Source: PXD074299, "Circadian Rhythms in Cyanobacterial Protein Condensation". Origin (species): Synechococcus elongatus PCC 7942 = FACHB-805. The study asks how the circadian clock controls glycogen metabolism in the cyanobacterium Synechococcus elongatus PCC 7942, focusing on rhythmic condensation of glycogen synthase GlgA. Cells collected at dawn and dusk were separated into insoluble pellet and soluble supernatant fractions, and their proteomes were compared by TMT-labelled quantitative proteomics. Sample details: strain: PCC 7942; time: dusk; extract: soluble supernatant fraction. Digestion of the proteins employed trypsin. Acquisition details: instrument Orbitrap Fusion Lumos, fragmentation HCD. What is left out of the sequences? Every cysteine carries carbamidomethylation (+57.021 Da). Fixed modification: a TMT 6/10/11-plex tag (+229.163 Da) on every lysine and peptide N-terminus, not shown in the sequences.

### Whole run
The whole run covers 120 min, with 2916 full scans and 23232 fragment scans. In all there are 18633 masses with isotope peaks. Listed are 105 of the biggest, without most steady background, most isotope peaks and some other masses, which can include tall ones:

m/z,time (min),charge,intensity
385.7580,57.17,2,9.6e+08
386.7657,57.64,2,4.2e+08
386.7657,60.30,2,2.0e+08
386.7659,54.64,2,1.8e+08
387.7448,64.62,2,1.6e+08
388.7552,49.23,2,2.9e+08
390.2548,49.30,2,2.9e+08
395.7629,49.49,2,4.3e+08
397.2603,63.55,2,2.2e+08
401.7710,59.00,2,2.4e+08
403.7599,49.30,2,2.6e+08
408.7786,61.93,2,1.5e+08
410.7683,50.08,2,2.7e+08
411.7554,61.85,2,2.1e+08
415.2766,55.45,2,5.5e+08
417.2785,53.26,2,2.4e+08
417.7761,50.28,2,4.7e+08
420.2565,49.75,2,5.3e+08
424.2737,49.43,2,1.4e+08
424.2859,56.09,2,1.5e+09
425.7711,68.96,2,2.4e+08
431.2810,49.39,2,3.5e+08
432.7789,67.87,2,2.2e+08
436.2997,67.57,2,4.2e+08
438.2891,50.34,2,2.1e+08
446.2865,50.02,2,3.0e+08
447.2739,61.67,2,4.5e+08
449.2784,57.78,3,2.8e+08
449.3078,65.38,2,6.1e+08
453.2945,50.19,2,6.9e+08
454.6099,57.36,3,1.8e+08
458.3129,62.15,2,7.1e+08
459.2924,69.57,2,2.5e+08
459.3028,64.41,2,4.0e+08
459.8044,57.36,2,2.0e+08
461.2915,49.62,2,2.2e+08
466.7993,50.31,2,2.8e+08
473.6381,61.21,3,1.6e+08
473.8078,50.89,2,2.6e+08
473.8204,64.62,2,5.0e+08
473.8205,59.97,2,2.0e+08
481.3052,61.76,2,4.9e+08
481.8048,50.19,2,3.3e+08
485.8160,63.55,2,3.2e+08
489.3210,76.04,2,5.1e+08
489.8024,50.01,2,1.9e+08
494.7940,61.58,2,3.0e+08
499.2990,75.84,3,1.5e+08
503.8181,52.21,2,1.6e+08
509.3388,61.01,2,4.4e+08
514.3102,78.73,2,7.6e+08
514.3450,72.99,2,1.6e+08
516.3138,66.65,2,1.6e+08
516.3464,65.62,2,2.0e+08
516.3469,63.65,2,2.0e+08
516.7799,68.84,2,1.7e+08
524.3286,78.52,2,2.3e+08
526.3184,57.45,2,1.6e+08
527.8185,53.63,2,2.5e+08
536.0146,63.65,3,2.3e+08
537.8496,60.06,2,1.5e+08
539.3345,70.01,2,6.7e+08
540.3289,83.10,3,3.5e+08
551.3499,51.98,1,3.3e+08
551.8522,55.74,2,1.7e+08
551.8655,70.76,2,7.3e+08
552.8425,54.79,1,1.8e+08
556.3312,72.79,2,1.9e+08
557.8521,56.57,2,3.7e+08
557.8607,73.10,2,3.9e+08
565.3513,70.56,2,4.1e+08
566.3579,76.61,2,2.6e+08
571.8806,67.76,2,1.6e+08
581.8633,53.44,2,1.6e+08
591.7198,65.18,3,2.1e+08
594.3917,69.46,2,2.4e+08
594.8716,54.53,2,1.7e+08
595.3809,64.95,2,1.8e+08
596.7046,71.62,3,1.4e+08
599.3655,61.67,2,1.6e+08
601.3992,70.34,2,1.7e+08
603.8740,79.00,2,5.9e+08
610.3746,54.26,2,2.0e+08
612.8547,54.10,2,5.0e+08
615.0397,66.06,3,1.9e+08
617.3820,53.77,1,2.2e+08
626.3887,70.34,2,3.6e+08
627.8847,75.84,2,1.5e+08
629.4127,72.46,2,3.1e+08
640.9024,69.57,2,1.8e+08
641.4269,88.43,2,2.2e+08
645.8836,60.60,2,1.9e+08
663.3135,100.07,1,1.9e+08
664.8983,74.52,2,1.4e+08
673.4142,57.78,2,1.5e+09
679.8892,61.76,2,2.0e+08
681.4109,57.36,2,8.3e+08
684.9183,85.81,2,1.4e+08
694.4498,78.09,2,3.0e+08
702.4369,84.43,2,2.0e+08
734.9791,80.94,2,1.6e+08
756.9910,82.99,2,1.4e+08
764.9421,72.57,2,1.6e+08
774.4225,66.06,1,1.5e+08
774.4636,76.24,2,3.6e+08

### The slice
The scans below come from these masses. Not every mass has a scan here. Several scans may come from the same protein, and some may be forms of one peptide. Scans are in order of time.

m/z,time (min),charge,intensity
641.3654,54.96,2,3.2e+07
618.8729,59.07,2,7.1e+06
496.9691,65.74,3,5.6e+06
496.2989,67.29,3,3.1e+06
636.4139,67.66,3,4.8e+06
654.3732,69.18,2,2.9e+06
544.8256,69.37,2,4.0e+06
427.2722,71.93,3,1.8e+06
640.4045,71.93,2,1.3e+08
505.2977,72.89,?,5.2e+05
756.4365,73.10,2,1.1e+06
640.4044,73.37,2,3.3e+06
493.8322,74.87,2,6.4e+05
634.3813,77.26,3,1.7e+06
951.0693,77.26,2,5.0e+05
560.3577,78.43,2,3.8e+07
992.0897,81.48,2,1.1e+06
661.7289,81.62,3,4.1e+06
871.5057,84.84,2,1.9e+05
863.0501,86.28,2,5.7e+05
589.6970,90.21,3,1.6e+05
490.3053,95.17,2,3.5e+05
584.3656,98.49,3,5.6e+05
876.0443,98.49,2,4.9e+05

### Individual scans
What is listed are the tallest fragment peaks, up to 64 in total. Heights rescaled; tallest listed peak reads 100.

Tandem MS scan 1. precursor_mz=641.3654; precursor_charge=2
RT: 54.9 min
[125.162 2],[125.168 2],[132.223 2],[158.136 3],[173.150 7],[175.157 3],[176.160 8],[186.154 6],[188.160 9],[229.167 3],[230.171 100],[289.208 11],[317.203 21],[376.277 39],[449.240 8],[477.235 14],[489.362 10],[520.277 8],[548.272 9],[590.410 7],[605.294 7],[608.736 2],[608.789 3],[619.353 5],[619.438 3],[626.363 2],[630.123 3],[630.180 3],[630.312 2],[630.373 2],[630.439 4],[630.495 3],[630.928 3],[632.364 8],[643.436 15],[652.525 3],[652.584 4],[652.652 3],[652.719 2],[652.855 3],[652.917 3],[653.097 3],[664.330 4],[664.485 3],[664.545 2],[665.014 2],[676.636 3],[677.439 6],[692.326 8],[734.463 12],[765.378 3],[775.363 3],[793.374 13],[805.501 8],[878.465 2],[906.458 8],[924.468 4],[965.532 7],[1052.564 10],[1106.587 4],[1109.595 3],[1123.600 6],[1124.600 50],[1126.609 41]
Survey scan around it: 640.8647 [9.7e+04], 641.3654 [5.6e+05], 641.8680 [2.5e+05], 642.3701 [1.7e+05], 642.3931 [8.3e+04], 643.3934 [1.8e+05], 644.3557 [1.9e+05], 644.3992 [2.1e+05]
Peaks accounted for: 376.277 is y1 | 489.362 is y2 | 590.410 is y3 | 677.439 is y4 | 734.463 is y5 | 805.501 is y6 | 965.532 is y7 | 317.203 is b1 | 477.235 is b2 | 548.272 is b3 | 605.294 is b4 | 692.326 is b5 | 793.374 is b6 | 906.458 is b7 | 775.363 is b6-H2O | 289.208 is a1 | 449.240 is a2 | 520.277 is a3 | 664.330 is a5 | 765.378 is a6 | 878.465 is a7 | 632.364 is parent-H2O 2+ | 230.171 is cleaved tag
Putative peptide: SCAGSTIK
Certainty: high, 99%
Next best: none close

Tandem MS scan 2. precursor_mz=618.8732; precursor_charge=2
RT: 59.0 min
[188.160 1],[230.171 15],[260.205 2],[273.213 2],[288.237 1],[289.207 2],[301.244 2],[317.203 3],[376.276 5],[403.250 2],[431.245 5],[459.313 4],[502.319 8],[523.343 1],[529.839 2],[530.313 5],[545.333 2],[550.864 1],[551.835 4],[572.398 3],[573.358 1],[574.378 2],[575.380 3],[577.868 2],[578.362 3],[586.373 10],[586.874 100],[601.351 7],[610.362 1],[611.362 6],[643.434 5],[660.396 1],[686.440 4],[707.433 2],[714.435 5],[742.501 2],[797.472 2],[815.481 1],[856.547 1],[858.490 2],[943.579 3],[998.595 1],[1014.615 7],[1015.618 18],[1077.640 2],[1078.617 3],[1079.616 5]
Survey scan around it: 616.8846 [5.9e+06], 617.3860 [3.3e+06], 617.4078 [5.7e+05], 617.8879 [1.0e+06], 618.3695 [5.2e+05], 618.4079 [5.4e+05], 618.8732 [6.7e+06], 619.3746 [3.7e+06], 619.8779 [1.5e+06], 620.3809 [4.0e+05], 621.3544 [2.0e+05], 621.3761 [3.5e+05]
Peaks accounted for: 376.276 is y1 | 707.433 is y4 | 317.203 is b1 | 431.245 is b2 | 530.313 is b3 | 601.351 is b4 | 714.435 is b5 | 459.313 is y2-CH4SO | 572.398 is y3-CH4SO | 643.434 is y4-CH4SO | 742.501 is y5-CH4SO | 856.547 is y6-CH4SO | 797.472 is b6-CH4SO | 289.207 is a1 | 403.250 is a2 | 502.319 is a3 | 573.358 is a4 | 686.440 is a5 | 586.874 is parent-CH4SO 2+ | 610.362 is parent-NH3 2+ | 230.171 is cleaved tag
Putative peptide: SNVALM[+15.9949]K
Certainty: high, 99%
Next best: none close

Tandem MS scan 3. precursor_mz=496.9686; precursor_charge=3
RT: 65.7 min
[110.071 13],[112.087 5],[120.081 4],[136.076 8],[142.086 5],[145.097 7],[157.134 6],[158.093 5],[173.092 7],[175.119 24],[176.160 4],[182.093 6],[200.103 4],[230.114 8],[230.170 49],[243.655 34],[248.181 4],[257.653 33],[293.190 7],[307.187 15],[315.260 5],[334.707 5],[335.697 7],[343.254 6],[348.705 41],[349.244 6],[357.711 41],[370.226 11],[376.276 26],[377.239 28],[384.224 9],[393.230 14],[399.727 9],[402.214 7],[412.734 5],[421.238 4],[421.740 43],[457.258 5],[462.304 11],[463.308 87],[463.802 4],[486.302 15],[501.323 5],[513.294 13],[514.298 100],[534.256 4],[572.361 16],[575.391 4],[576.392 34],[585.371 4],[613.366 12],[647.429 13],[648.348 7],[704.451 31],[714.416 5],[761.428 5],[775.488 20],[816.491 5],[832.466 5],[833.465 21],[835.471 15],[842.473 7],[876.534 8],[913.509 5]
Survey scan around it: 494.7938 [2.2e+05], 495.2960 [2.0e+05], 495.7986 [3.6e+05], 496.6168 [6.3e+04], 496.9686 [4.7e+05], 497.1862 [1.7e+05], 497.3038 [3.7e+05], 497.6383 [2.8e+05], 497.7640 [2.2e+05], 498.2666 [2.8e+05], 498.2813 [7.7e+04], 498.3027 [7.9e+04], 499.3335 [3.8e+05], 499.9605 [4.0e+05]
Peaks accounted for: 376.276 is y1 | 463.308 is y2 | 576.392 is y3 | 647.429 is y4 | 704.451 is y5 | 775.488 is y6 | 876.534 is y7 | 377.239 is b1 | 514.298 is b2 | 257.653 is b2 2+ | 613.366 is b3 | 307.187 is b3 2+ | 714.416 is b4 | 357.711 is b4 2+ | 393.230 is b5 2+ | 842.473 is b6 | 421.740 is b6 2+ | 913.509 is b7 | 457.258 is b7 2+ | 348.705 is b4-H2O 2+ | 384.224 is b5-H2O 2+ | 412.734 is b6-H2O 2+ | 349.244 is a1 | 486.302 is a2 | 585.371 is a3 | 145.097 is internal TA-CO | 173.092 is internal TA | 200.103 is internal AGA | 230.114 is internal TAG | 110.071 is Imm-H | 120.081 is Imm-F | 230.170 is cleaved tag
Putative peptide: FHVTAGALSK
Certainty: high, 99%
Next best: none close

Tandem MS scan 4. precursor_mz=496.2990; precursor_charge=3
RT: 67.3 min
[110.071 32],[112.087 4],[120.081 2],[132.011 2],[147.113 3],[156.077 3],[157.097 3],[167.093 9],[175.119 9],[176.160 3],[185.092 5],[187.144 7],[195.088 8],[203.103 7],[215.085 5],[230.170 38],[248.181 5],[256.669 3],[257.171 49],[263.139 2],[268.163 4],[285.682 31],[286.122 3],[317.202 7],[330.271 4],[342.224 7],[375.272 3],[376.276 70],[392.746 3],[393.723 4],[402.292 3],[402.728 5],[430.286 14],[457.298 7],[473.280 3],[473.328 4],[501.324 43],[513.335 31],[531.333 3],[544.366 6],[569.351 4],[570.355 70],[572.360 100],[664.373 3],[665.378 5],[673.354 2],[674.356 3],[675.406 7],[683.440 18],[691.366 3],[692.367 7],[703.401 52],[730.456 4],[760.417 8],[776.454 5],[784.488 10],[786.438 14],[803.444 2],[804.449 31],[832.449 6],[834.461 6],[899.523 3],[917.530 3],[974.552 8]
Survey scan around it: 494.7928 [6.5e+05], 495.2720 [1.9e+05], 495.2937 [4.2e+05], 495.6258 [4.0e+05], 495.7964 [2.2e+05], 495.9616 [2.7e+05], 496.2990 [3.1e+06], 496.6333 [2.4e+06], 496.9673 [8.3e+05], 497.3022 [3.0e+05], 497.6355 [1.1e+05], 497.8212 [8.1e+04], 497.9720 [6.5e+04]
Peaks accounted for: 376.276 is y1 | 513.335 is y2 | 257.171 is y2 2+ | 570.355 is y3 | 285.682 is y3 2+ | 683.440 is y4 | 342.224 is y4 2+ | 784.488 is y5 | 392.746 is y5 2+ | 317.202 is b1 | 430.286 is b2 | 501.324 is b3 | 572.360 is b4 | 703.401 is b5 | 804.449 is b6 | 917.530 is b7 | 974.552 is b8 | 786.438 is b6-H2O | 899.523 is b7-H2O | 402.292 is a2 | 473.328 is a3 | 544.366 is a4 | 675.406 is a5 | 776.454 is a6 | 167.093 is internal GH-CO | 195.088 is internal GH | 110.071 is Imm-H | 230.170 is cleaved tag
Putative peptide: SLAAMTLGHK
Certainty: high, 99%
Next best: none close

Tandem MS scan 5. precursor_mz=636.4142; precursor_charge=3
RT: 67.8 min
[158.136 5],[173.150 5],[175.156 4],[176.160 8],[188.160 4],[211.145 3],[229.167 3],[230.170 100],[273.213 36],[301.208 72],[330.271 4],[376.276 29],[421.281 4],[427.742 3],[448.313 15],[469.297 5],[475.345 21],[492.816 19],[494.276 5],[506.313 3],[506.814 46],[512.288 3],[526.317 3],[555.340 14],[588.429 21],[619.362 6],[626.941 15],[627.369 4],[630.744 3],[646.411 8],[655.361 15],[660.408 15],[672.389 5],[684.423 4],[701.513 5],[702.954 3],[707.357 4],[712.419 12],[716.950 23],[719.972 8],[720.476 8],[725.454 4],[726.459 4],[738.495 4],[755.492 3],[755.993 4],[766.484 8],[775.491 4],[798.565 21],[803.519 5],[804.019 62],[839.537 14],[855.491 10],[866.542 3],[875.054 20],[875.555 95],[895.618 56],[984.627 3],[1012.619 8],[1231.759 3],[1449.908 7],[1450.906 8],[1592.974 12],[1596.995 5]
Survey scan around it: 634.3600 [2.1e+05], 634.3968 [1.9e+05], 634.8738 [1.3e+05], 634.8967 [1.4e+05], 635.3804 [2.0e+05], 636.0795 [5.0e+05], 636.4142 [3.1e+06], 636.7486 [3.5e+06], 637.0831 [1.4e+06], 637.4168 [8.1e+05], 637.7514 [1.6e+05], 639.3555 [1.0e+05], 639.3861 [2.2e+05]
Peaks accounted for: 376.276 is y1 | 475.345 is y2 | 588.429 is y3 | 701.513 is y4 | 798.565 is y5 | 895.618 is y6 | 448.313 is y6 2+ | 626.941 is y7 2+ | 719.972 is y9 2+ | 755.492 is y10 2+ | 804.019 is y11 2+ | 301.208 is b1 | 469.297 is b3 | 526.317 is b4 | 655.361 is b5 | 1012.619 is b6 | 506.814 is b6 2+ | 555.340 is b7 2+ | 660.408 is b9 2+ | 716.950 is b10 2+ | 766.484 is b11 2+ | 273.213 is a1 | 627.369 is a5 | 984.627 is a6 | 630.744 is parent-NH3 3+ | 211.145 is internal PL | 421.281 is internal PPLL | 712.419 is internal PAGEK | 230.170 is cleaved tag | 720.476 is y9 2+ 13C | 755.993 is y10 2+ 13C
Putative peptide: APAGEKPPLLVK
Certainty: high, 99%
Next best: none close

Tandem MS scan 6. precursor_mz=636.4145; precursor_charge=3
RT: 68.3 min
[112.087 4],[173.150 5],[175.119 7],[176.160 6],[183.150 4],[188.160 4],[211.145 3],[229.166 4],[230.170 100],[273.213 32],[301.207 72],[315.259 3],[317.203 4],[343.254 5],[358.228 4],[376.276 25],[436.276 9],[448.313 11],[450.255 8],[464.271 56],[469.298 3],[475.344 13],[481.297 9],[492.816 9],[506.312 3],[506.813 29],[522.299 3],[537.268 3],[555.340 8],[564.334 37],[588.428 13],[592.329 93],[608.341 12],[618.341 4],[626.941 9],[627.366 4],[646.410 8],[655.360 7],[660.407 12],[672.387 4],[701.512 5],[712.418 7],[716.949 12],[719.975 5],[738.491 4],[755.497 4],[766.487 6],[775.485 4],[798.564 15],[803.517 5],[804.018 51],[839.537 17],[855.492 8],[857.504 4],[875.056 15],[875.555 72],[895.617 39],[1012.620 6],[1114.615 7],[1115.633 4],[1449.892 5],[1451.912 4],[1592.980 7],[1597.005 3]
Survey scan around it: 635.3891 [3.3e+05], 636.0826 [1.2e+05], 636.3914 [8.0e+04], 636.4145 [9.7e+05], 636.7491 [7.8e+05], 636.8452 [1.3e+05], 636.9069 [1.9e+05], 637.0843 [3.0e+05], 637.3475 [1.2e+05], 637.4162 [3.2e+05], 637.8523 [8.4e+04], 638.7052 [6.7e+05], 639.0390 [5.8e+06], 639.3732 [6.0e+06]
The same precursor as scan 5 and at about the same time. The peaks in common include that scan's y4, y5, y6, y6 2+, y7 2+, y9 2+, y10 2+ and y11 2+.
Peaks accounted for: 376.276 is y1 | 475.344 is y2 | 588.428 is y3 | 701.512 is y4 | 798.564 is y5 | 895.617 is y6 | 448.313 is y6 2+ | 626.941 is y7 2+ | 719.975 is y9 2+ | 755.497 is y10 2+ | 804.018 is y11 2+ | 301.207 is b1 | 469.298 is b3 | 655.360 is b5 | 1012.620 is b6 | 506.813 is b6 2+ | 555.340 is b7 2+ | 660.407 is b9 2+ | 716.949 is b10 2+ | 766.487 is b11 2+ | 273.213 is a1 | 627.366 is a5 | 712.418 is internal PAGEK | 230.170 is cleaved tag
Putative peptide: APAGEKPPLLVK
Certainty: high, 99%
Next best: none close

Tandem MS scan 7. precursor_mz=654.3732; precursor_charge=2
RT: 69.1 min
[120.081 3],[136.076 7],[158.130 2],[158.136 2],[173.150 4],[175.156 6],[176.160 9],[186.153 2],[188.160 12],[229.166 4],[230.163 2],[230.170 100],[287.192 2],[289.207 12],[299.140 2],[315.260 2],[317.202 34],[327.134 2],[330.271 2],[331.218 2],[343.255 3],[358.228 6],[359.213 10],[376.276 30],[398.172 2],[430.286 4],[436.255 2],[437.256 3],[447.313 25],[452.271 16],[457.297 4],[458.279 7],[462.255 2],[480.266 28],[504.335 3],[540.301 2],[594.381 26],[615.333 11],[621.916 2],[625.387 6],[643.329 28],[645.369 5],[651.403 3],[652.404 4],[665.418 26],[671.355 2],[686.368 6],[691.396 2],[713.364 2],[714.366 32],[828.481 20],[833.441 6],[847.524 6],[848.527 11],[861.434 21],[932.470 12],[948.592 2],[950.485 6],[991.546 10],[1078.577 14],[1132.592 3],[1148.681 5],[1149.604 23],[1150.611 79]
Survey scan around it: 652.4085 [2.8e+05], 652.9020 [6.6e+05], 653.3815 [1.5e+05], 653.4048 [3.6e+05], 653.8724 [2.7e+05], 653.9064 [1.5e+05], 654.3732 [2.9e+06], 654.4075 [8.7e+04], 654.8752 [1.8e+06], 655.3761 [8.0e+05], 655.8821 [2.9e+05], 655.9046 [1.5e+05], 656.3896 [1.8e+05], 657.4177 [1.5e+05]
Peaks accounted for: 376.276 is y1 | 447.313 is y2 | 594.381 is y3 | 665.418 is y4 | 828.481 is y5 | 991.546 is y6 | 317.202 is b1 | 480.266 is b2 | 643.329 is b3 | 714.366 is b4 | 861.434 is b5 | 932.470 is b6 | 430.286 is y2-NH3 | 462.255 is b2-H2O | 289.207 is a1 | 452.271 is a2 | 615.333 is a3 | 686.368 is a4 | 833.441 is a5 | 645.369 is parent-H2O 2+ | 299.140 is internal YY-CO | 327.134 is internal YY | 398.172 is internal YYA | 120.081 is Imm-F | 136.076 is Imm-Y | 230.170 is cleaved tag
Putative peptide: SYYAFAK
Certainty: high, 99%
Next best: none close

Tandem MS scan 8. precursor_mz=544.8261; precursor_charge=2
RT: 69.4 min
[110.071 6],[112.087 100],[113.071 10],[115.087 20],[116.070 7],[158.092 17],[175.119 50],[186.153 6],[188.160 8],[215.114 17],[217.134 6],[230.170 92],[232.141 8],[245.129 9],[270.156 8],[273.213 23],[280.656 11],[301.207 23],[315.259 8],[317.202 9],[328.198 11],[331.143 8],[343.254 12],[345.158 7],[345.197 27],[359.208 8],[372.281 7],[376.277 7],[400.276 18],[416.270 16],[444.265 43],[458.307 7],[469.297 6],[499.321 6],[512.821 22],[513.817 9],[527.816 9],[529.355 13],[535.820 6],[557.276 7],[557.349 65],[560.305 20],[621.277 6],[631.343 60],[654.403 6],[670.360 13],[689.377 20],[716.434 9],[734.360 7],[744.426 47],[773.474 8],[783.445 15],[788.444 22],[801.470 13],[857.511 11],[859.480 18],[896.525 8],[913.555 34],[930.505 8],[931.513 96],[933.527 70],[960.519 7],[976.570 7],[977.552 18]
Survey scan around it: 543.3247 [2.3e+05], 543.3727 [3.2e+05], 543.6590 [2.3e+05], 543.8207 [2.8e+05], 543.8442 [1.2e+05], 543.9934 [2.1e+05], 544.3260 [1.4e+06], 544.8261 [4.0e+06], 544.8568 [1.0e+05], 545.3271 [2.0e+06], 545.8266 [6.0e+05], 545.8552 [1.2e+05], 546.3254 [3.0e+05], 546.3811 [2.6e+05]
Peaks accounted for: 175.119 is y1 | 232.141 is y2 | 458.307 is y4 | 689.377 is y6 | 788.444 is y7 | 301.207 is b1 | 400.276 is b2 | 560.305 is b3 | 631.343 is b4 | 744.426 is b5 | 857.511 is b6 | 158.092 is y1-NH3 | 215.114 is y2-NH3 | 328.198 is y3-NH3 | 896.525 is b7-H2O | 273.213 is a1 | 372.281 is a2 | 716.434 is a5 | 535.820 is parent-H2O 2+ | 331.143 is internal VCA | 345.158 is internal CAL | 112.087 is Imm-R-NH3 | 230.170 is cleaved tag
Putative peptide: AVCALLGR
Certainty: high, 99%
Next best: none close

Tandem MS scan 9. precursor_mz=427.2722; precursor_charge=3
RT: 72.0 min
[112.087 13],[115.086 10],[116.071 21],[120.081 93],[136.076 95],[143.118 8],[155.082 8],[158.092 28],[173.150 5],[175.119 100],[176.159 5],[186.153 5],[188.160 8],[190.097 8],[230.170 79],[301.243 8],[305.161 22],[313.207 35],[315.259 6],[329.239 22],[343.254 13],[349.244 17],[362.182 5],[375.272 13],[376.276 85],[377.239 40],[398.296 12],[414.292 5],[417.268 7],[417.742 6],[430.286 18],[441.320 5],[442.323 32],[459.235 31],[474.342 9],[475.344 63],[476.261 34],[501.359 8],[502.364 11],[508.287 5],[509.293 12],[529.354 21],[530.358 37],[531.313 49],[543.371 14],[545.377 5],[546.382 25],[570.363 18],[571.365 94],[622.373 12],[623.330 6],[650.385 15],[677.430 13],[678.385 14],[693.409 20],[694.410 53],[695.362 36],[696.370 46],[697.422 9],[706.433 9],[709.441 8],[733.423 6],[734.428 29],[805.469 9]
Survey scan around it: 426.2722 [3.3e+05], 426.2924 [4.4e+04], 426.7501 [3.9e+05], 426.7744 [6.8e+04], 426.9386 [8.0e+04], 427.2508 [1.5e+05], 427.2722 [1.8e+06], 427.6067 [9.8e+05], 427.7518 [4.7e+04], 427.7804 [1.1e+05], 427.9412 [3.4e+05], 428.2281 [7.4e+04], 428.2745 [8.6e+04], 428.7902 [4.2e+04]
Peaks accounted for: 376.276 is y1 | 475.344 is y2 | 546.382 is y3 | 709.441 is y4 | 329.239 is b1 | 442.323 is b2 | 571.365 is b3 | 734.428 is b4 | 805.469 is b5 | 529.354 is y3-NH3 | 301.243 is a1 | 543.371 is a3 | 706.433 is a4 | 136.076 is Imm-Y | 230.170 is cleaved tag
Putative peptide: VLEYAVK
Certainty: high, 99%
Next best: none close

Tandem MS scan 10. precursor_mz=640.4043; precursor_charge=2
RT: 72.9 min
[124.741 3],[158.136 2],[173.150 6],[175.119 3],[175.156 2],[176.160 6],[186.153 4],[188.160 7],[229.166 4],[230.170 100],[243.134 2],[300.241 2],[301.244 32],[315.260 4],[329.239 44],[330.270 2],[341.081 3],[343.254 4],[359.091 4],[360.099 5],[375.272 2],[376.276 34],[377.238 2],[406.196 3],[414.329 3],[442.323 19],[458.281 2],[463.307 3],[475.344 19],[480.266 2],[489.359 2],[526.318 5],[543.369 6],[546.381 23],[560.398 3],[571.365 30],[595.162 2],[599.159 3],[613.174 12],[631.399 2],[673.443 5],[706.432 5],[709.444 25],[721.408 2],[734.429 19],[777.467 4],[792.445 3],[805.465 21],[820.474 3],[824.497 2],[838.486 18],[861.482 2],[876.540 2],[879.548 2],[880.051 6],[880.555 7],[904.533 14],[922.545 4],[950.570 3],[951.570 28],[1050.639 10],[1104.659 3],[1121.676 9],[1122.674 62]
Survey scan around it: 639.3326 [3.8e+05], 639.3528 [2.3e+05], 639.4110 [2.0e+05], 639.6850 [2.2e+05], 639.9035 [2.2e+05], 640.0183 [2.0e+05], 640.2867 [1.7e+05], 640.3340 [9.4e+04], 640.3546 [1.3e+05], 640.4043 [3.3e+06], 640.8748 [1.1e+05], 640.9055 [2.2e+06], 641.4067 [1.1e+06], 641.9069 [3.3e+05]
The same neutral mass as scan 9, in a different charge state. Shared peaks include scan 9's b2, b3, b4, b5, y1, y2, y3 and y4.
Peaks accounted for: 376.276 is y1 | 475.344 is y2 | 546.381 is y3 | 709.444 is y4 | 838.486 is y5 | 951.570 is y6 | 329.239 is b1 | 442.323 is b2 | 571.365 is b3 | 734.429 is b4 | 805.465 is b5 | 904.533 is b6 | 820.474 is y5-H2O | 301.244 is a1 | 414.329 is a2 | 543.369 is a3 | 706.432 is a4 | 777.467 is a5 | 876.540 is a6 | 631.399 is parent-H2O 2+ | 243.134 is internal LE | 406.196 is internal LEY | 230.170 is cleaved tag
Putative peptide: VLEYAVK
Certainty: high, 99%
Next best: none close

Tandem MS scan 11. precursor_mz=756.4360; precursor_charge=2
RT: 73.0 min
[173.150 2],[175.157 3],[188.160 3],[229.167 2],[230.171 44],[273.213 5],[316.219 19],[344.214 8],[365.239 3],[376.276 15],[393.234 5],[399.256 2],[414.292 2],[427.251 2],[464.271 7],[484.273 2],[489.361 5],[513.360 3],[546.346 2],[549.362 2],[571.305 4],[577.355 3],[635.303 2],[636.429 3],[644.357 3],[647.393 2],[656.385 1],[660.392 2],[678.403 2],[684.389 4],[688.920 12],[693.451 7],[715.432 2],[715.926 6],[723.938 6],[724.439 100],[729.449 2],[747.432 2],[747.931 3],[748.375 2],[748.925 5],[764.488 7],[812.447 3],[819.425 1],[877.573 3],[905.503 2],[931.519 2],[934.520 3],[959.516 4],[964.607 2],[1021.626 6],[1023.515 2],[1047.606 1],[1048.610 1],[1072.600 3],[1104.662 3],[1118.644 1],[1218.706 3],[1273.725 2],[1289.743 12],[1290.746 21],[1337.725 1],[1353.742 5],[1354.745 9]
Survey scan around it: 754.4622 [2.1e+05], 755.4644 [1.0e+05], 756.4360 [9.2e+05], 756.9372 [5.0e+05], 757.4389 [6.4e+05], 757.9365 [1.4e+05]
Peaks accounted for: 376.276 is y1 | 489.361 is y2 | 636.429 is y3 | 693.451 is y4 | 764.488 is y5 | 877.573 is y6 | 964.607 is y7 | 1021.626 is y8 | 344.214 is b1 | 635.303 is b4 | 819.425 is b6 | 1023.515 is b8 | 1104.662 is y9-CH4SO | 427.251 is b2-CH4SO | 484.273 is b3-CH4SO | 571.305 is b4-CH4SO | 684.389 is b5-CH4SO | 812.447 is b7-CH4SO | 959.516 is b8-CH4SO | 1072.600 is b9-CH4SO | 316.219 is a1 | 724.439 is parent-CH4SO 2+ | 747.432 is parent-H2O 2+ | 747.931 is parent-NH3 2+ | 230.171 is cleaved tag
Putative peptide: NM[+15.9949]GSLAGFIK
Certainty: high, 99%
Next best: none close

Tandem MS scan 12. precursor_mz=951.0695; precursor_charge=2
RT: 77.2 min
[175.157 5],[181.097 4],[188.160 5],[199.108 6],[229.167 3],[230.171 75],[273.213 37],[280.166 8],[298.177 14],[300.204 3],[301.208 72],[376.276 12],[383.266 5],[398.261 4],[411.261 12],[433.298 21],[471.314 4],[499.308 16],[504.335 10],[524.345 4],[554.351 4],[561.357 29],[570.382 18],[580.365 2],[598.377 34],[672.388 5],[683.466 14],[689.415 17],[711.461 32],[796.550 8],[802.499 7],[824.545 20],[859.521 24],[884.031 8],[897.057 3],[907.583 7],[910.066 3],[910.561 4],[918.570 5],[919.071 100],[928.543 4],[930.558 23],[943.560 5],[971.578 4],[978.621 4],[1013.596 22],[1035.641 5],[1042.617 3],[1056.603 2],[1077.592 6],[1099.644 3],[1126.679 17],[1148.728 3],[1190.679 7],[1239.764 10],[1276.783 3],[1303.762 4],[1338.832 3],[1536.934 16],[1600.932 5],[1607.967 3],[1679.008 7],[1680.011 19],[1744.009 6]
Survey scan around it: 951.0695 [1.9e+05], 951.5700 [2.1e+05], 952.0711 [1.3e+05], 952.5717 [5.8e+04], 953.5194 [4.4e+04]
Peaks accounted for: 376.276 is y1 | 433.298 is y2 | 504.335 is y3 | 561.357 is y4 | 689.415 is y5 | 802.499 is y6 | 859.521 is y7 | 930.558 is y8 | 1077.592 is y9 | 1190.679 is y10 | 1303.762 is y11 | 1600.932 is y14 | 301.208 is b1 | 398.261 is b2 | 499.308 is b3 | 598.377 is b4 | 711.461 is b5 | 824.545 is b6 | 971.578 is b7 | 1042.617 is b8 | 1099.644 is b9 | 672.388 is y5-NH3 | 1013.596 is y9-CH4SO | 1126.679 is y10-CH4SO | 1239.764 is y11-CH4SO | 1338.832 is y12-CH4SO | 1536.934 is y14-CH4SO | 580.365 is b4-H2O | 907.583 is b7-CH4SO | 978.621 is b8-CH4SO | 1035.641 is b9-CH4SO | 1148.728 is b10-CH4SO | 1276.783 is b11-CH4SO | 273.213 is a1 | 471.314 is a3 | 570.382 is a4 | 683.466 is a5 | 796.550 is a6 | 919.071 is parent-CH4SO 2+ | 181.097 is internal PT-H2O | 199.108 is internal PT | 280.166 is internal PTV-H2O | 298.177 is internal PTV | 411.261 is internal PTVI | 524.345 is internal PTVIL | 230.171 is cleaved tag
Putative peptide: APTVILM[+15.9949]AGLQGAGK
Certainty: high, 99%
Next best: none close

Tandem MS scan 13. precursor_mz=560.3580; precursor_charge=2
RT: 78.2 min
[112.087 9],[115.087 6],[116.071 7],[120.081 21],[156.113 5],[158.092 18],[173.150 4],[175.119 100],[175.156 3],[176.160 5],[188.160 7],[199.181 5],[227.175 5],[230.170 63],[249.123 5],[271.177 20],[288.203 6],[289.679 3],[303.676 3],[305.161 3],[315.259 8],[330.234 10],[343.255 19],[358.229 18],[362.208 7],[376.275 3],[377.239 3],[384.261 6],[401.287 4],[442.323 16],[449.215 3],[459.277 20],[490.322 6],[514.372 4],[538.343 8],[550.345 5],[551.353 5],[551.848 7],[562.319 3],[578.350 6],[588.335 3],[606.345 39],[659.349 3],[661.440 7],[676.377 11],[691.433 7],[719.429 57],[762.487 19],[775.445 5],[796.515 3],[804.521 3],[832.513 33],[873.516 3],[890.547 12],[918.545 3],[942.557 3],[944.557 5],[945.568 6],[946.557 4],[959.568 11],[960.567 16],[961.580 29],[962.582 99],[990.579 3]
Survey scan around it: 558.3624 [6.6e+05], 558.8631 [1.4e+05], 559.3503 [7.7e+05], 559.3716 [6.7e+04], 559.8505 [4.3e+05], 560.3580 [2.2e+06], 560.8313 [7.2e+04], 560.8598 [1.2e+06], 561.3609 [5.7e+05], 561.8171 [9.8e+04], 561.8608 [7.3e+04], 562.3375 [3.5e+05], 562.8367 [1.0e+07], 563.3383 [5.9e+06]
Peaks accounted for: 175.119 is y1 | 288.203 is y2 | 401.287 is y3 | 514.372 is y4 | 661.440 is y5 | 762.487 is y6 | 358.229 is b1 | 459.277 is b2 | 606.345 is b3 | 719.429 is b4 | 832.513 is b5 | 158.092 is y1-NH3 | 271.177 is y2-NH3 | 384.261 is y3-NH3 | 588.335 is b3-H2O | 330.234 is a1 | 578.350 is a3 | 691.433 is a4 | 804.521 is a5 | 551.353 is parent-H2O 2+ | 551.848 is parent-NH3 2+ | 199.181 is internal LL-CO | 227.175 is internal LL | 249.123 is internal TF | 362.208 is internal TFL | 112.087 is Imm-R-NH3 | 120.081 is Imm-F | 230.170 is cleaved tag
Putative peptide: QTFLLLR
Certainty: high, 99%
Next best: none close

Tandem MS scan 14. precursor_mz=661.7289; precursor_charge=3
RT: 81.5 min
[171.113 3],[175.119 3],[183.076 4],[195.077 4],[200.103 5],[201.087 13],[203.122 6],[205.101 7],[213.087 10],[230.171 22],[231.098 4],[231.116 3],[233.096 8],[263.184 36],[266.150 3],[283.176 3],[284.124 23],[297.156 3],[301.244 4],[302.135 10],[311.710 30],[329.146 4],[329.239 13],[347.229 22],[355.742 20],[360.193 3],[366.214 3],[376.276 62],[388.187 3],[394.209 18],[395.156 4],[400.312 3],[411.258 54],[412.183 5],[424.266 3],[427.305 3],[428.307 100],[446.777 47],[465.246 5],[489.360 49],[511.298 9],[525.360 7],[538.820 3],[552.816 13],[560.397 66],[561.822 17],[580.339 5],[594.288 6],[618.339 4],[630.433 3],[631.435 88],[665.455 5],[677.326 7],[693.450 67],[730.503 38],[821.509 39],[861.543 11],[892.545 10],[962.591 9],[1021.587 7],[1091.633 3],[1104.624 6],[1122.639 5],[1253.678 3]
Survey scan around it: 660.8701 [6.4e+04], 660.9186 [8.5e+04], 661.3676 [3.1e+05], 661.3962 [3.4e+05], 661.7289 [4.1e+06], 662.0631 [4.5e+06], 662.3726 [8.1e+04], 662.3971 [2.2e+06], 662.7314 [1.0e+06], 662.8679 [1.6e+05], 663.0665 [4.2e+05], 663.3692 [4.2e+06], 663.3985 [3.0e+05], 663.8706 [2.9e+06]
Peaks accounted for: 376.276 is y1 | 489.360 is y2 | 560.397 is y3 | 631.435 is y4 | 730.503 is y5 | 861.543 is y6 | 962.591 is y7 | 1091.633 is y8 | 329.239 is b1 | 428.307 is b2 | 525.360 is b3 | 693.450 is b5 | 821.509 is b6 | 892.545 is b7 | 1021.587 is b8 | 1122.639 is b9 | 1253.678 is b10 | 1104.624 is b9-H2O | 301.244 is a1 | 400.312 is a2 | 665.455 is a5 | 171.113 is internal VA | 183.076 is internal AE-H2O | 200.103 is internal AQ | 201.087 is internal AE | 203.122 is internal MV-CO | 205.101 is internal TM-CO | 213.087 is internal ET-H2O | 231.098 is internal ET | 231.116 is internal MV | 233.096 is internal TM | 266.150 is internal PPA | 284.124 is internal AET-H2O | 297.156 is internal PAQ | 302.135 is internal AET | 329.146 is internal QAE | 394.209 is internal PPAQ | 465.246 is internal PPAQA | 594.288 is internal PPAQAE | 230.171 is cleaved tag
Putative peptide: VVPPAQAETMVAALK
Certainty: high, 99%
Next best: none close

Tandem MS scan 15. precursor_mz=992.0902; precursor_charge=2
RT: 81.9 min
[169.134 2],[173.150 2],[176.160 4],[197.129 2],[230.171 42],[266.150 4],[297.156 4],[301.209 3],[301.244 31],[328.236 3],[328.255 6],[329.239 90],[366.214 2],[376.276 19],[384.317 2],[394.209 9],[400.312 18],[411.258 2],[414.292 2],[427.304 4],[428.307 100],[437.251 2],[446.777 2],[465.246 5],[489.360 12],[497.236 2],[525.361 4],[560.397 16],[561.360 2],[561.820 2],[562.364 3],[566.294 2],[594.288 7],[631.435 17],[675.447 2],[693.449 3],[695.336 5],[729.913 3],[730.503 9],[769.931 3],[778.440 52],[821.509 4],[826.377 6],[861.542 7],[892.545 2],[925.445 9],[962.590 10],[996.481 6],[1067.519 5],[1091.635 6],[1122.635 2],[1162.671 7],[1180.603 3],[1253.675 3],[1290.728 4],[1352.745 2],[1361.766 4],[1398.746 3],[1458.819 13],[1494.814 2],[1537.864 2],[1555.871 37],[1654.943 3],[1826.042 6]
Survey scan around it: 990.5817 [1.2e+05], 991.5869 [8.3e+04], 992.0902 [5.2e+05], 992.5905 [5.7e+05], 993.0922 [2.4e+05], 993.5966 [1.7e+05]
Same neutral mass as scan 14, at another charge and at about the same time. The peaks in common include scan 14's y1, y2, y3, y4, y5, y6, y7 and y8.
Peaks accounted for: 376.276 is y1 | 489.360 is y2 | 560.397 is y3 | 631.435 is y4 | 730.503 is y5 | 861.542 is y6 | 962.590 is y7 | 1091.635 is y8 | 1162.671 is y9 | 1290.728 is y10 | 1361.766 is y11 | 1458.819 is y12 | 729.913 is y12 2+ | 1555.871 is y13 | 778.440 is y13 2+ | 1654.943 is y14 | 329.239 is b1 | 428.307 is b2 | 525.361 is b3 | 693.449 is b5 | 821.509 is b6 | 892.545 is b7 | 1122.635 is b9 | 1253.675 is b10 | 1352.745 is b11 | 1494.814 is b13 | 1537.864 is y13-H2O | 769.931 is y13-NH3 2+ | 301.244 is a1 | 400.312 is a2 | 169.134 is internal VP-CO | 197.129 is internal VP | 266.150 is internal PPA | 297.156 is internal PAQ | 394.209 is internal PPAQ | 465.246 is internal PPAQA | 497.236 is internal PAQAE | 594.288 is internal PPAQAE | 230.171 is cleaved tag
Putative peptide: VVPPAQAETMVAALK
Certainty: high, 99%
Next best: none close

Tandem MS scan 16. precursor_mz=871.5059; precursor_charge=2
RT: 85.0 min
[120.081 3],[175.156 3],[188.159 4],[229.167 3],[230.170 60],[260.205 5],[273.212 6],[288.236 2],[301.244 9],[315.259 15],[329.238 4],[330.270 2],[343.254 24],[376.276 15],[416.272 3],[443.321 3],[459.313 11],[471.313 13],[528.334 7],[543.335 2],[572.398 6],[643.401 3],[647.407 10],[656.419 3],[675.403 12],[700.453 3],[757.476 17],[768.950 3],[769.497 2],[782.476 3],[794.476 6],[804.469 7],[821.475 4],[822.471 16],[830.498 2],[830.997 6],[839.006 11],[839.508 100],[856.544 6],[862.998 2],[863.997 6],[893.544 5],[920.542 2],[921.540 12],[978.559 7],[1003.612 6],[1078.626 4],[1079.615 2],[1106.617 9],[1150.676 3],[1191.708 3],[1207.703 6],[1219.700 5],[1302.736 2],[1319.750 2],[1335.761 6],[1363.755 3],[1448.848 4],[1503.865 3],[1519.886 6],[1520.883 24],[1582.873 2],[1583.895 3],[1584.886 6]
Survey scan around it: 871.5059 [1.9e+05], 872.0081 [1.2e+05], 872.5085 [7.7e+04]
Peaks accounted for: 376.276 is y1 | 821.475 is y5 | 920.542 is y6 | 343.254 is b1 | 471.313 is b2 | 528.334 is b3 | 675.403 is b4 | 822.471 is b5 | 921.540 is b6 | 978.559 is b7 | 1106.617 is b8 | 1219.700 is b9 | 459.313 is y2-CH4SO | 572.398 is y3-CH4SO | 700.453 is y4-CH4SO | 757.476 is y5-CH4SO | 856.544 is y6-CH4SO | 1003.612 is y7-CH4SO | 1150.676 is y8-CH4SO | 1207.703 is y9-CH4SO | 1335.761 is y10-CH4SO | 1302.736 is b10-CH4SO | 315.259 is a1 | 443.321 is a2 | 647.407 is a4 | 794.476 is a5 | 893.544 is a6 | 1078.626 is a8 | 1191.708 is a9 | 839.508 is parent-CH4SO 2+ | 862.998 is parent-NH3 2+ | 120.081 is Imm-F | 230.170 is cleaved tag | 1079.615 is a8 13C
Putative peptide: LQGFFVGQLM[+15.9949]K
Certainty: high, 99%
Next best: none close

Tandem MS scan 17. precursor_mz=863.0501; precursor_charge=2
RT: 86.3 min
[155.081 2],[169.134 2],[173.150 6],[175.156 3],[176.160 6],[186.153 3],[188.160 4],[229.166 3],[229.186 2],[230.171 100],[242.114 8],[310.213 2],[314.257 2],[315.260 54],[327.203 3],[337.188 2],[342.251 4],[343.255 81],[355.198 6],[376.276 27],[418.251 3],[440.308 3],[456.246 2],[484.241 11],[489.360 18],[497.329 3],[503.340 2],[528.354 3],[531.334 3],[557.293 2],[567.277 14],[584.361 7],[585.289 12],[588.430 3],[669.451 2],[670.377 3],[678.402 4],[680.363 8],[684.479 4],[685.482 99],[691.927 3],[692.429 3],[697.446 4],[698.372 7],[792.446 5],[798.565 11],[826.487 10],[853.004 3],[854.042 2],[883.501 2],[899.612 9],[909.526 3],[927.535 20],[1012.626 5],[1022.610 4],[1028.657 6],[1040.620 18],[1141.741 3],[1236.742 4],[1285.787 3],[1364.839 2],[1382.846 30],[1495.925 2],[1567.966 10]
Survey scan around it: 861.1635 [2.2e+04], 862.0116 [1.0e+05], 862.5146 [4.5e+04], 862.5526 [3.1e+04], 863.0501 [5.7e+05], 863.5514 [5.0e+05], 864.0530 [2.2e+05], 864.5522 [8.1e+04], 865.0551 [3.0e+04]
Peaks accounted for: 376.276 is y1 | 489.360 is y2 | 588.430 is y3 | 685.482 is y4 | 798.565 is y5 | 899.612 is y6 | 1028.657 is y7 | 1141.741 is y8 | 1285.787 is y10 | 1382.846 is y11 | 691.927 is y11 2+ | 343.255 is b1 | 440.308 is b2 | 497.329 is b3 | 584.361 is b4 | 697.446 is b5 | 826.487 is b6 | 927.535 is b7 | 1040.620 is b8 | 1236.742 is b10 | 1364.839 is y11-H2O | 909.526 is b7-H2O | 1022.610 is b8-H2O | 315.260 is a1 | 669.451 is a5 | 1012.626 is a8 | 854.042 is parent-H2O 2+ | 155.081 is internal PG | 242.114 is internal PGS | 310.213 is internal IPV | 355.198 is internal PGSL | 484.241 is internal PGSLE | 585.289 is internal PGSLET | 230.171 is cleaved tag | 692.429 is y11 2+ 13C
Putative peptide: LPGSLETIPVLK
Certainty: high, 99%
Next best: none close

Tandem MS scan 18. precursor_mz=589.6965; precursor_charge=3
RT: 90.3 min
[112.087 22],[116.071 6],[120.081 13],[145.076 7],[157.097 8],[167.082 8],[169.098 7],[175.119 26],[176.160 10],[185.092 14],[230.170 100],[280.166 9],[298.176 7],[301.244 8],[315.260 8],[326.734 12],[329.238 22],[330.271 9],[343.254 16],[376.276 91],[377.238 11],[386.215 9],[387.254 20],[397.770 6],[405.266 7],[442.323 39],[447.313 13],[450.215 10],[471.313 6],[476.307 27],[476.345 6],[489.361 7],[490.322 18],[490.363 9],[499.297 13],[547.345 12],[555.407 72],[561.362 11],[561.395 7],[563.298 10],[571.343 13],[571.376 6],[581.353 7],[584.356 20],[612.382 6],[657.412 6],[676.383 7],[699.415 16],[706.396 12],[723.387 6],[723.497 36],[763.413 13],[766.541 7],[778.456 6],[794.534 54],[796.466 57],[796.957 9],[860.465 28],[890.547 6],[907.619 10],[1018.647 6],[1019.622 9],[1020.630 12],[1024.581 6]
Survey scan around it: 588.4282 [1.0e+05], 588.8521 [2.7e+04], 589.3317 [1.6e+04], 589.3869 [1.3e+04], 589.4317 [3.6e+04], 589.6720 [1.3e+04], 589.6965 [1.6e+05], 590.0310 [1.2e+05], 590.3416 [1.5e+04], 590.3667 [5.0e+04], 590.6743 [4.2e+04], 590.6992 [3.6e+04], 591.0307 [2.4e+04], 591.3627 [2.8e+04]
Peaks accounted for: 175.119 is y1 | 450.215 is y4 | 563.298 is y5 | 676.383 is y6 | 763.413 is y7 | 860.465 is y8 | 329.238 is b1 | 442.323 is b2 | 555.407 is b3 | 723.497 is b5 | 794.534 is b6 | 907.619 is b7 | 386.215 is y4-CH4SO | 499.297 is y5-CH4SO | 612.382 is y6-CH4SO | 699.415 is y7-CH4SO | 796.466 is y8-CH4SO | 301.244 is a1 | 766.541 is a6 | 280.166 is internal LPS-H2O | 298.176 is internal LPS | 112.087 is Imm-R-NH3 | 230.170 is cleaved tag
Putative peptide: VILPAALPSIIAGM[+15.9949]R
Certainty: high, 99%
Next best: none close

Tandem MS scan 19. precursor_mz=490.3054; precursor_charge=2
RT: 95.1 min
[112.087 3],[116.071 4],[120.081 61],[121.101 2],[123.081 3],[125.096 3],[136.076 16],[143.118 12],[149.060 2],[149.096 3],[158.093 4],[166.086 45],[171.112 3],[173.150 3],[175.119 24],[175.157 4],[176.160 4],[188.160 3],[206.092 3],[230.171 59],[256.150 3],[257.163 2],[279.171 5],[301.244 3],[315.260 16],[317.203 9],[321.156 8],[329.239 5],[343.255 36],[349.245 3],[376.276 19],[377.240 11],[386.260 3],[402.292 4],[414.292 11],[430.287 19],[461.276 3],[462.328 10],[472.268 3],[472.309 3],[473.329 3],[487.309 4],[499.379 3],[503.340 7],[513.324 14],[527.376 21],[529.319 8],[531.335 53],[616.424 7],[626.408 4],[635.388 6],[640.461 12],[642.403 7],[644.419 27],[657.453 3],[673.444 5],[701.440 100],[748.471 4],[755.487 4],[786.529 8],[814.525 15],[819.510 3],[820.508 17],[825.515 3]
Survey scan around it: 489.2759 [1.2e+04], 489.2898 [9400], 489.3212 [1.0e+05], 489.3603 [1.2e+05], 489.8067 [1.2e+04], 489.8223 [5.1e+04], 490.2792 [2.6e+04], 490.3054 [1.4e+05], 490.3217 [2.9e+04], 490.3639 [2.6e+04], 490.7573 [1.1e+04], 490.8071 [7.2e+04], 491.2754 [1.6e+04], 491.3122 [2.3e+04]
Peaks accounted for: 166.086 is y1 | 279.171 is y2 | 317.203 is b1 | 430.287 is b2 | 531.335 is b3 | 644.419 is b4 | 701.440 is b5 | 814.525 is b6 | 513.324 is b3-H2O | 626.408 is b4-H2O | 402.292 is a2 | 503.340 is a3 | 616.424 is a4 | 673.444 is a5 | 786.529 is a6 | 143.118 is internal LG-CO | 171.112 is internal LG | 120.081 is Imm-F | 230.171 is cleaved tag
Putative peptide: SLTLGLF
Certainty: fairly high, 90%
Next best: none close

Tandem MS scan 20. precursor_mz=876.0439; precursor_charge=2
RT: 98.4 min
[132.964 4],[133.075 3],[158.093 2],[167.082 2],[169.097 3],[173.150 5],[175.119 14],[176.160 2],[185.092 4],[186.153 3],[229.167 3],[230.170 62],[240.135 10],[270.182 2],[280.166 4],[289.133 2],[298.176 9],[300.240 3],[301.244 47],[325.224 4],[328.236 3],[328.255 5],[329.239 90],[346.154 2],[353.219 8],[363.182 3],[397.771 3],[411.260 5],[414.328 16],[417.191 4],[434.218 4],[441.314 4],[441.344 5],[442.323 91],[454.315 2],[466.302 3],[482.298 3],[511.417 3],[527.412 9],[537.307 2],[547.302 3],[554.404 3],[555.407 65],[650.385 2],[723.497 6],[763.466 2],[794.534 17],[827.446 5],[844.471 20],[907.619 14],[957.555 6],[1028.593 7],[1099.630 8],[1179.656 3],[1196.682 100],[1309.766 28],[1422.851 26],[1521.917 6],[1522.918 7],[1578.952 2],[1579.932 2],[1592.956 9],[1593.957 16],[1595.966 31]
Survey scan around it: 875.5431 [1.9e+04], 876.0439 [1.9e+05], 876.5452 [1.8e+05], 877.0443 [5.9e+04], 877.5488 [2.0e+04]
Against scan 18, this peptide measures about 15.99 Da lighter. Shared peaks include that scan's b1, b2, b3, b5, b6, b7 and y1. Shifted by that mass: scan 18's y4 to 434.218, y5 to 547.302, y8 to 844.471.
Peaks accounted for: 175.119 is y1 | 363.182 is y3 | 434.218 is y4 | 547.302 is y5 | 844.471 is y8 | 957.555 is y9 | 1028.593 is y10 | 1099.630 is y11 | 1196.682 is y12 | 1309.766 is y13 | 1422.851 is y14 | 329.239 is b1 | 442.323 is b2 | 555.407 is b3 | 723.497 is b5 | 794.534 is b6 | 907.619 is b7 | 158.093 is y1-NH3 | 289.133 is y2-NH3 | 346.154 is y3-NH3 | 417.191 is y4-NH3 | 827.446 is y8-NH3 | 1179.656 is y12-NH3 | 301.244 is a1 | 414.328 is a2 | 527.412 is a3 | 167.082 is internal PS-H2O | 169.097 is internal PA | 185.092 is internal PS | 240.135 is internal PAA | 280.166 is internal LPS-H2O | 298.176 is internal LPS | 353.219 is internal LPAA | 411.260 is internal LPSI | 482.298 is internal PSIIA | 537.307 is internal PAALPS | 230.170 is cleaved tag
Putative peptide: VILPAALPSIIAGMR
Certainty: high, 99%
Next best: none close

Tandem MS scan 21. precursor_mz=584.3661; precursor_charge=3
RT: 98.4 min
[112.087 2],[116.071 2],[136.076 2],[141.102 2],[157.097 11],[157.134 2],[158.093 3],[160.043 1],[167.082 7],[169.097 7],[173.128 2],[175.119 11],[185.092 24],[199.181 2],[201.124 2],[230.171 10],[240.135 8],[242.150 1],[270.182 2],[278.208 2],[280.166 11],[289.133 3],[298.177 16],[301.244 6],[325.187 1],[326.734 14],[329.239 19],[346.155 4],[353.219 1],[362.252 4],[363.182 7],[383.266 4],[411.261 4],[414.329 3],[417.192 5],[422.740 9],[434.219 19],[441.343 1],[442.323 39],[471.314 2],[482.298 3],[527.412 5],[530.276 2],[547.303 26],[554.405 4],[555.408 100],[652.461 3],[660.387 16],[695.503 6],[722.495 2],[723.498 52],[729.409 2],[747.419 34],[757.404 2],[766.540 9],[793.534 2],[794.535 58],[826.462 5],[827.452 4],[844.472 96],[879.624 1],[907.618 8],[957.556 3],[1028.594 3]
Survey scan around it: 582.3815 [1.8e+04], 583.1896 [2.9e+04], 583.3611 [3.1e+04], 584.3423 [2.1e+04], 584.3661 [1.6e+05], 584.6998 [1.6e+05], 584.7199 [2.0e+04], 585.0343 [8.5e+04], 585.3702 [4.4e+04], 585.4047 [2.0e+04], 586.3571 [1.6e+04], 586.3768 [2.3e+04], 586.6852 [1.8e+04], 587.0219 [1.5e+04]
The same neutral mass as scan 20, in a different charge state and at about the same time. Shared peaks include scan 20's b7, y1, y3, y4, y5, y8, y9 and y10.
Peaks accounted for: 175.119 is y1 | 363.182 is y3 | 434.219 is y4 | 547.303 is y5 | 660.387 is y6 | 747.419 is y7 | 844.472 is y8 | 422.740 is y8 2+ | 957.556 is y9 | 1028.594 is y10 | 329.239 is b1 | 442.323 is b2 | 555.408 is b3 | 652.461 is b4 | 723.498 is b5 | 794.535 is b6 | 907.618 is b7 | 158.093 is y1-NH3 | 289.133 is y2-NH3 | 346.155 is y3-NH3 | 417.192 is y4-NH3 | 530.276 is y5-NH3 | 729.409 is y7-H2O | 826.462 is y8-H2O | 827.452 is y8-NH3 | 301.244 is a1 | 414.329 is a2 | 527.412 is a3 | 695.503 is a5 | 766.540 is a6 | 879.624 is a7 | 141.102 is internal PA-CO | 157.097 is internal PS-CO | 167.082 is internal PS-H2O | 169.097 is internal PA | 173.128 is internal SI-CO | 185.092 is internal PS | 201.124 is internal SI | 240.135 is internal PAA | 242.150 is internal IAG | 280.166 is internal LPS-H2O | 298.177 is internal LPS | 353.219 is internal LPAA | 411.261 is internal LPSI | 482.298 is internal PSIIA | 112.087 is Imm-R-NH3 | 230.171 is cleaved tag
Putative peptide: VILPAALPSIIAGMR
Certainty: high, 99%
Next best: none close

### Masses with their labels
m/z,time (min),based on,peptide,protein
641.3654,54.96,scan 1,SCAGSTIK,Aconitate hydratase B (Q31PT6)
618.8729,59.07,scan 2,SNVALM[+15.9949]K,Aconitate hydratase B (Q31PT6)
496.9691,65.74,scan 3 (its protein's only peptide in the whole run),FHVTAGALSK,Beta-Ig-H3/fasciclin (Q8VPV6) (rests on one peptide)
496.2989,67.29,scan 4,SLAAMTLGHK,PBS lyase HEAT-like repeat (Q31KR4)
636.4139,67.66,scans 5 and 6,APAGEKPPLLVK,Probable peptidase (Q31LI6)
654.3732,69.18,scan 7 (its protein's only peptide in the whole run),SYYAFAK,polA (rests on one peptide)
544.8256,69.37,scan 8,AVCALLGR,Aconitate hydratase B (Q31PT6)
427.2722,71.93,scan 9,VLEYAVK,gatB
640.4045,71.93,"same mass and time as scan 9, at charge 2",VLEYAVK,gatB
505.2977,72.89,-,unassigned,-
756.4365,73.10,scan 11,NM[+15.9949]GSLAGFIK,ffh
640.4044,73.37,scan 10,VLEYAVK,gatB
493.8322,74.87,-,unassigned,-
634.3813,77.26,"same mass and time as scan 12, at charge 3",APTVILM[+15.9949]AGLQGAGK,ffh
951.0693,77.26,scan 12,APTVILM[+15.9949]AGLQGAGK,ffh
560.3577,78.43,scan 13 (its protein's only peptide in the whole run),QTFLLLR,Group3 RNA polymerase sigma factor SigF (Q31N29) (rests on one peptide)
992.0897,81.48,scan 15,VVPPAQAETMVAALK,Probable peptidase (Q31LI6)
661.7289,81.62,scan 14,VVPPAQAETMVAALK,Probable peptidase (Q31LI6)
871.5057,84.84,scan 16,LQGFFVGQLM[+15.9949]K,gatB
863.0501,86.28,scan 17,LPGSLETIPVLK,Aconitate hydratase B (Q31PT6)
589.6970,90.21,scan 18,VILPAALPSIIAGM[+15.9949]R,cynB
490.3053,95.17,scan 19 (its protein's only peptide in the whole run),SLTLGLF,petD (rests on one peptide)
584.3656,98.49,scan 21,VILPAALPSIIAGMR,cynB
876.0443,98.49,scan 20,VILPAALPSIIAGMR,cynB

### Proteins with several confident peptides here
- Scans 1, 2, 8 and 17: 4 peptides of Aconitate hydratase B (Synpcc7942_0903, Q31PT6). These scans cover residues 207-218, 593-600, 612-618 and 801-808 of its 861 residues.
- Scans 5, 6, 14 and 15: 2 peptides of Probable peptidase (Synpcc7942_2053, Q31LI6). These scans cover residues 395-406 and 571-585 of its 643 residues.
- Scans 9, 10 and 16: 2 peptides of Aspartyl/glutamyl-tRNA(Asn/Gln) amidotransferase subunit B (gatB, Q31S19). These scans cover residues 63-69 and 463-473 of its 494 residues.
- Scans 11 and 12: 2 peptides of Signal recognition particle protein (ffh, Q55311). These scans cover residues 99-113 and 341-350 of its 485 residues.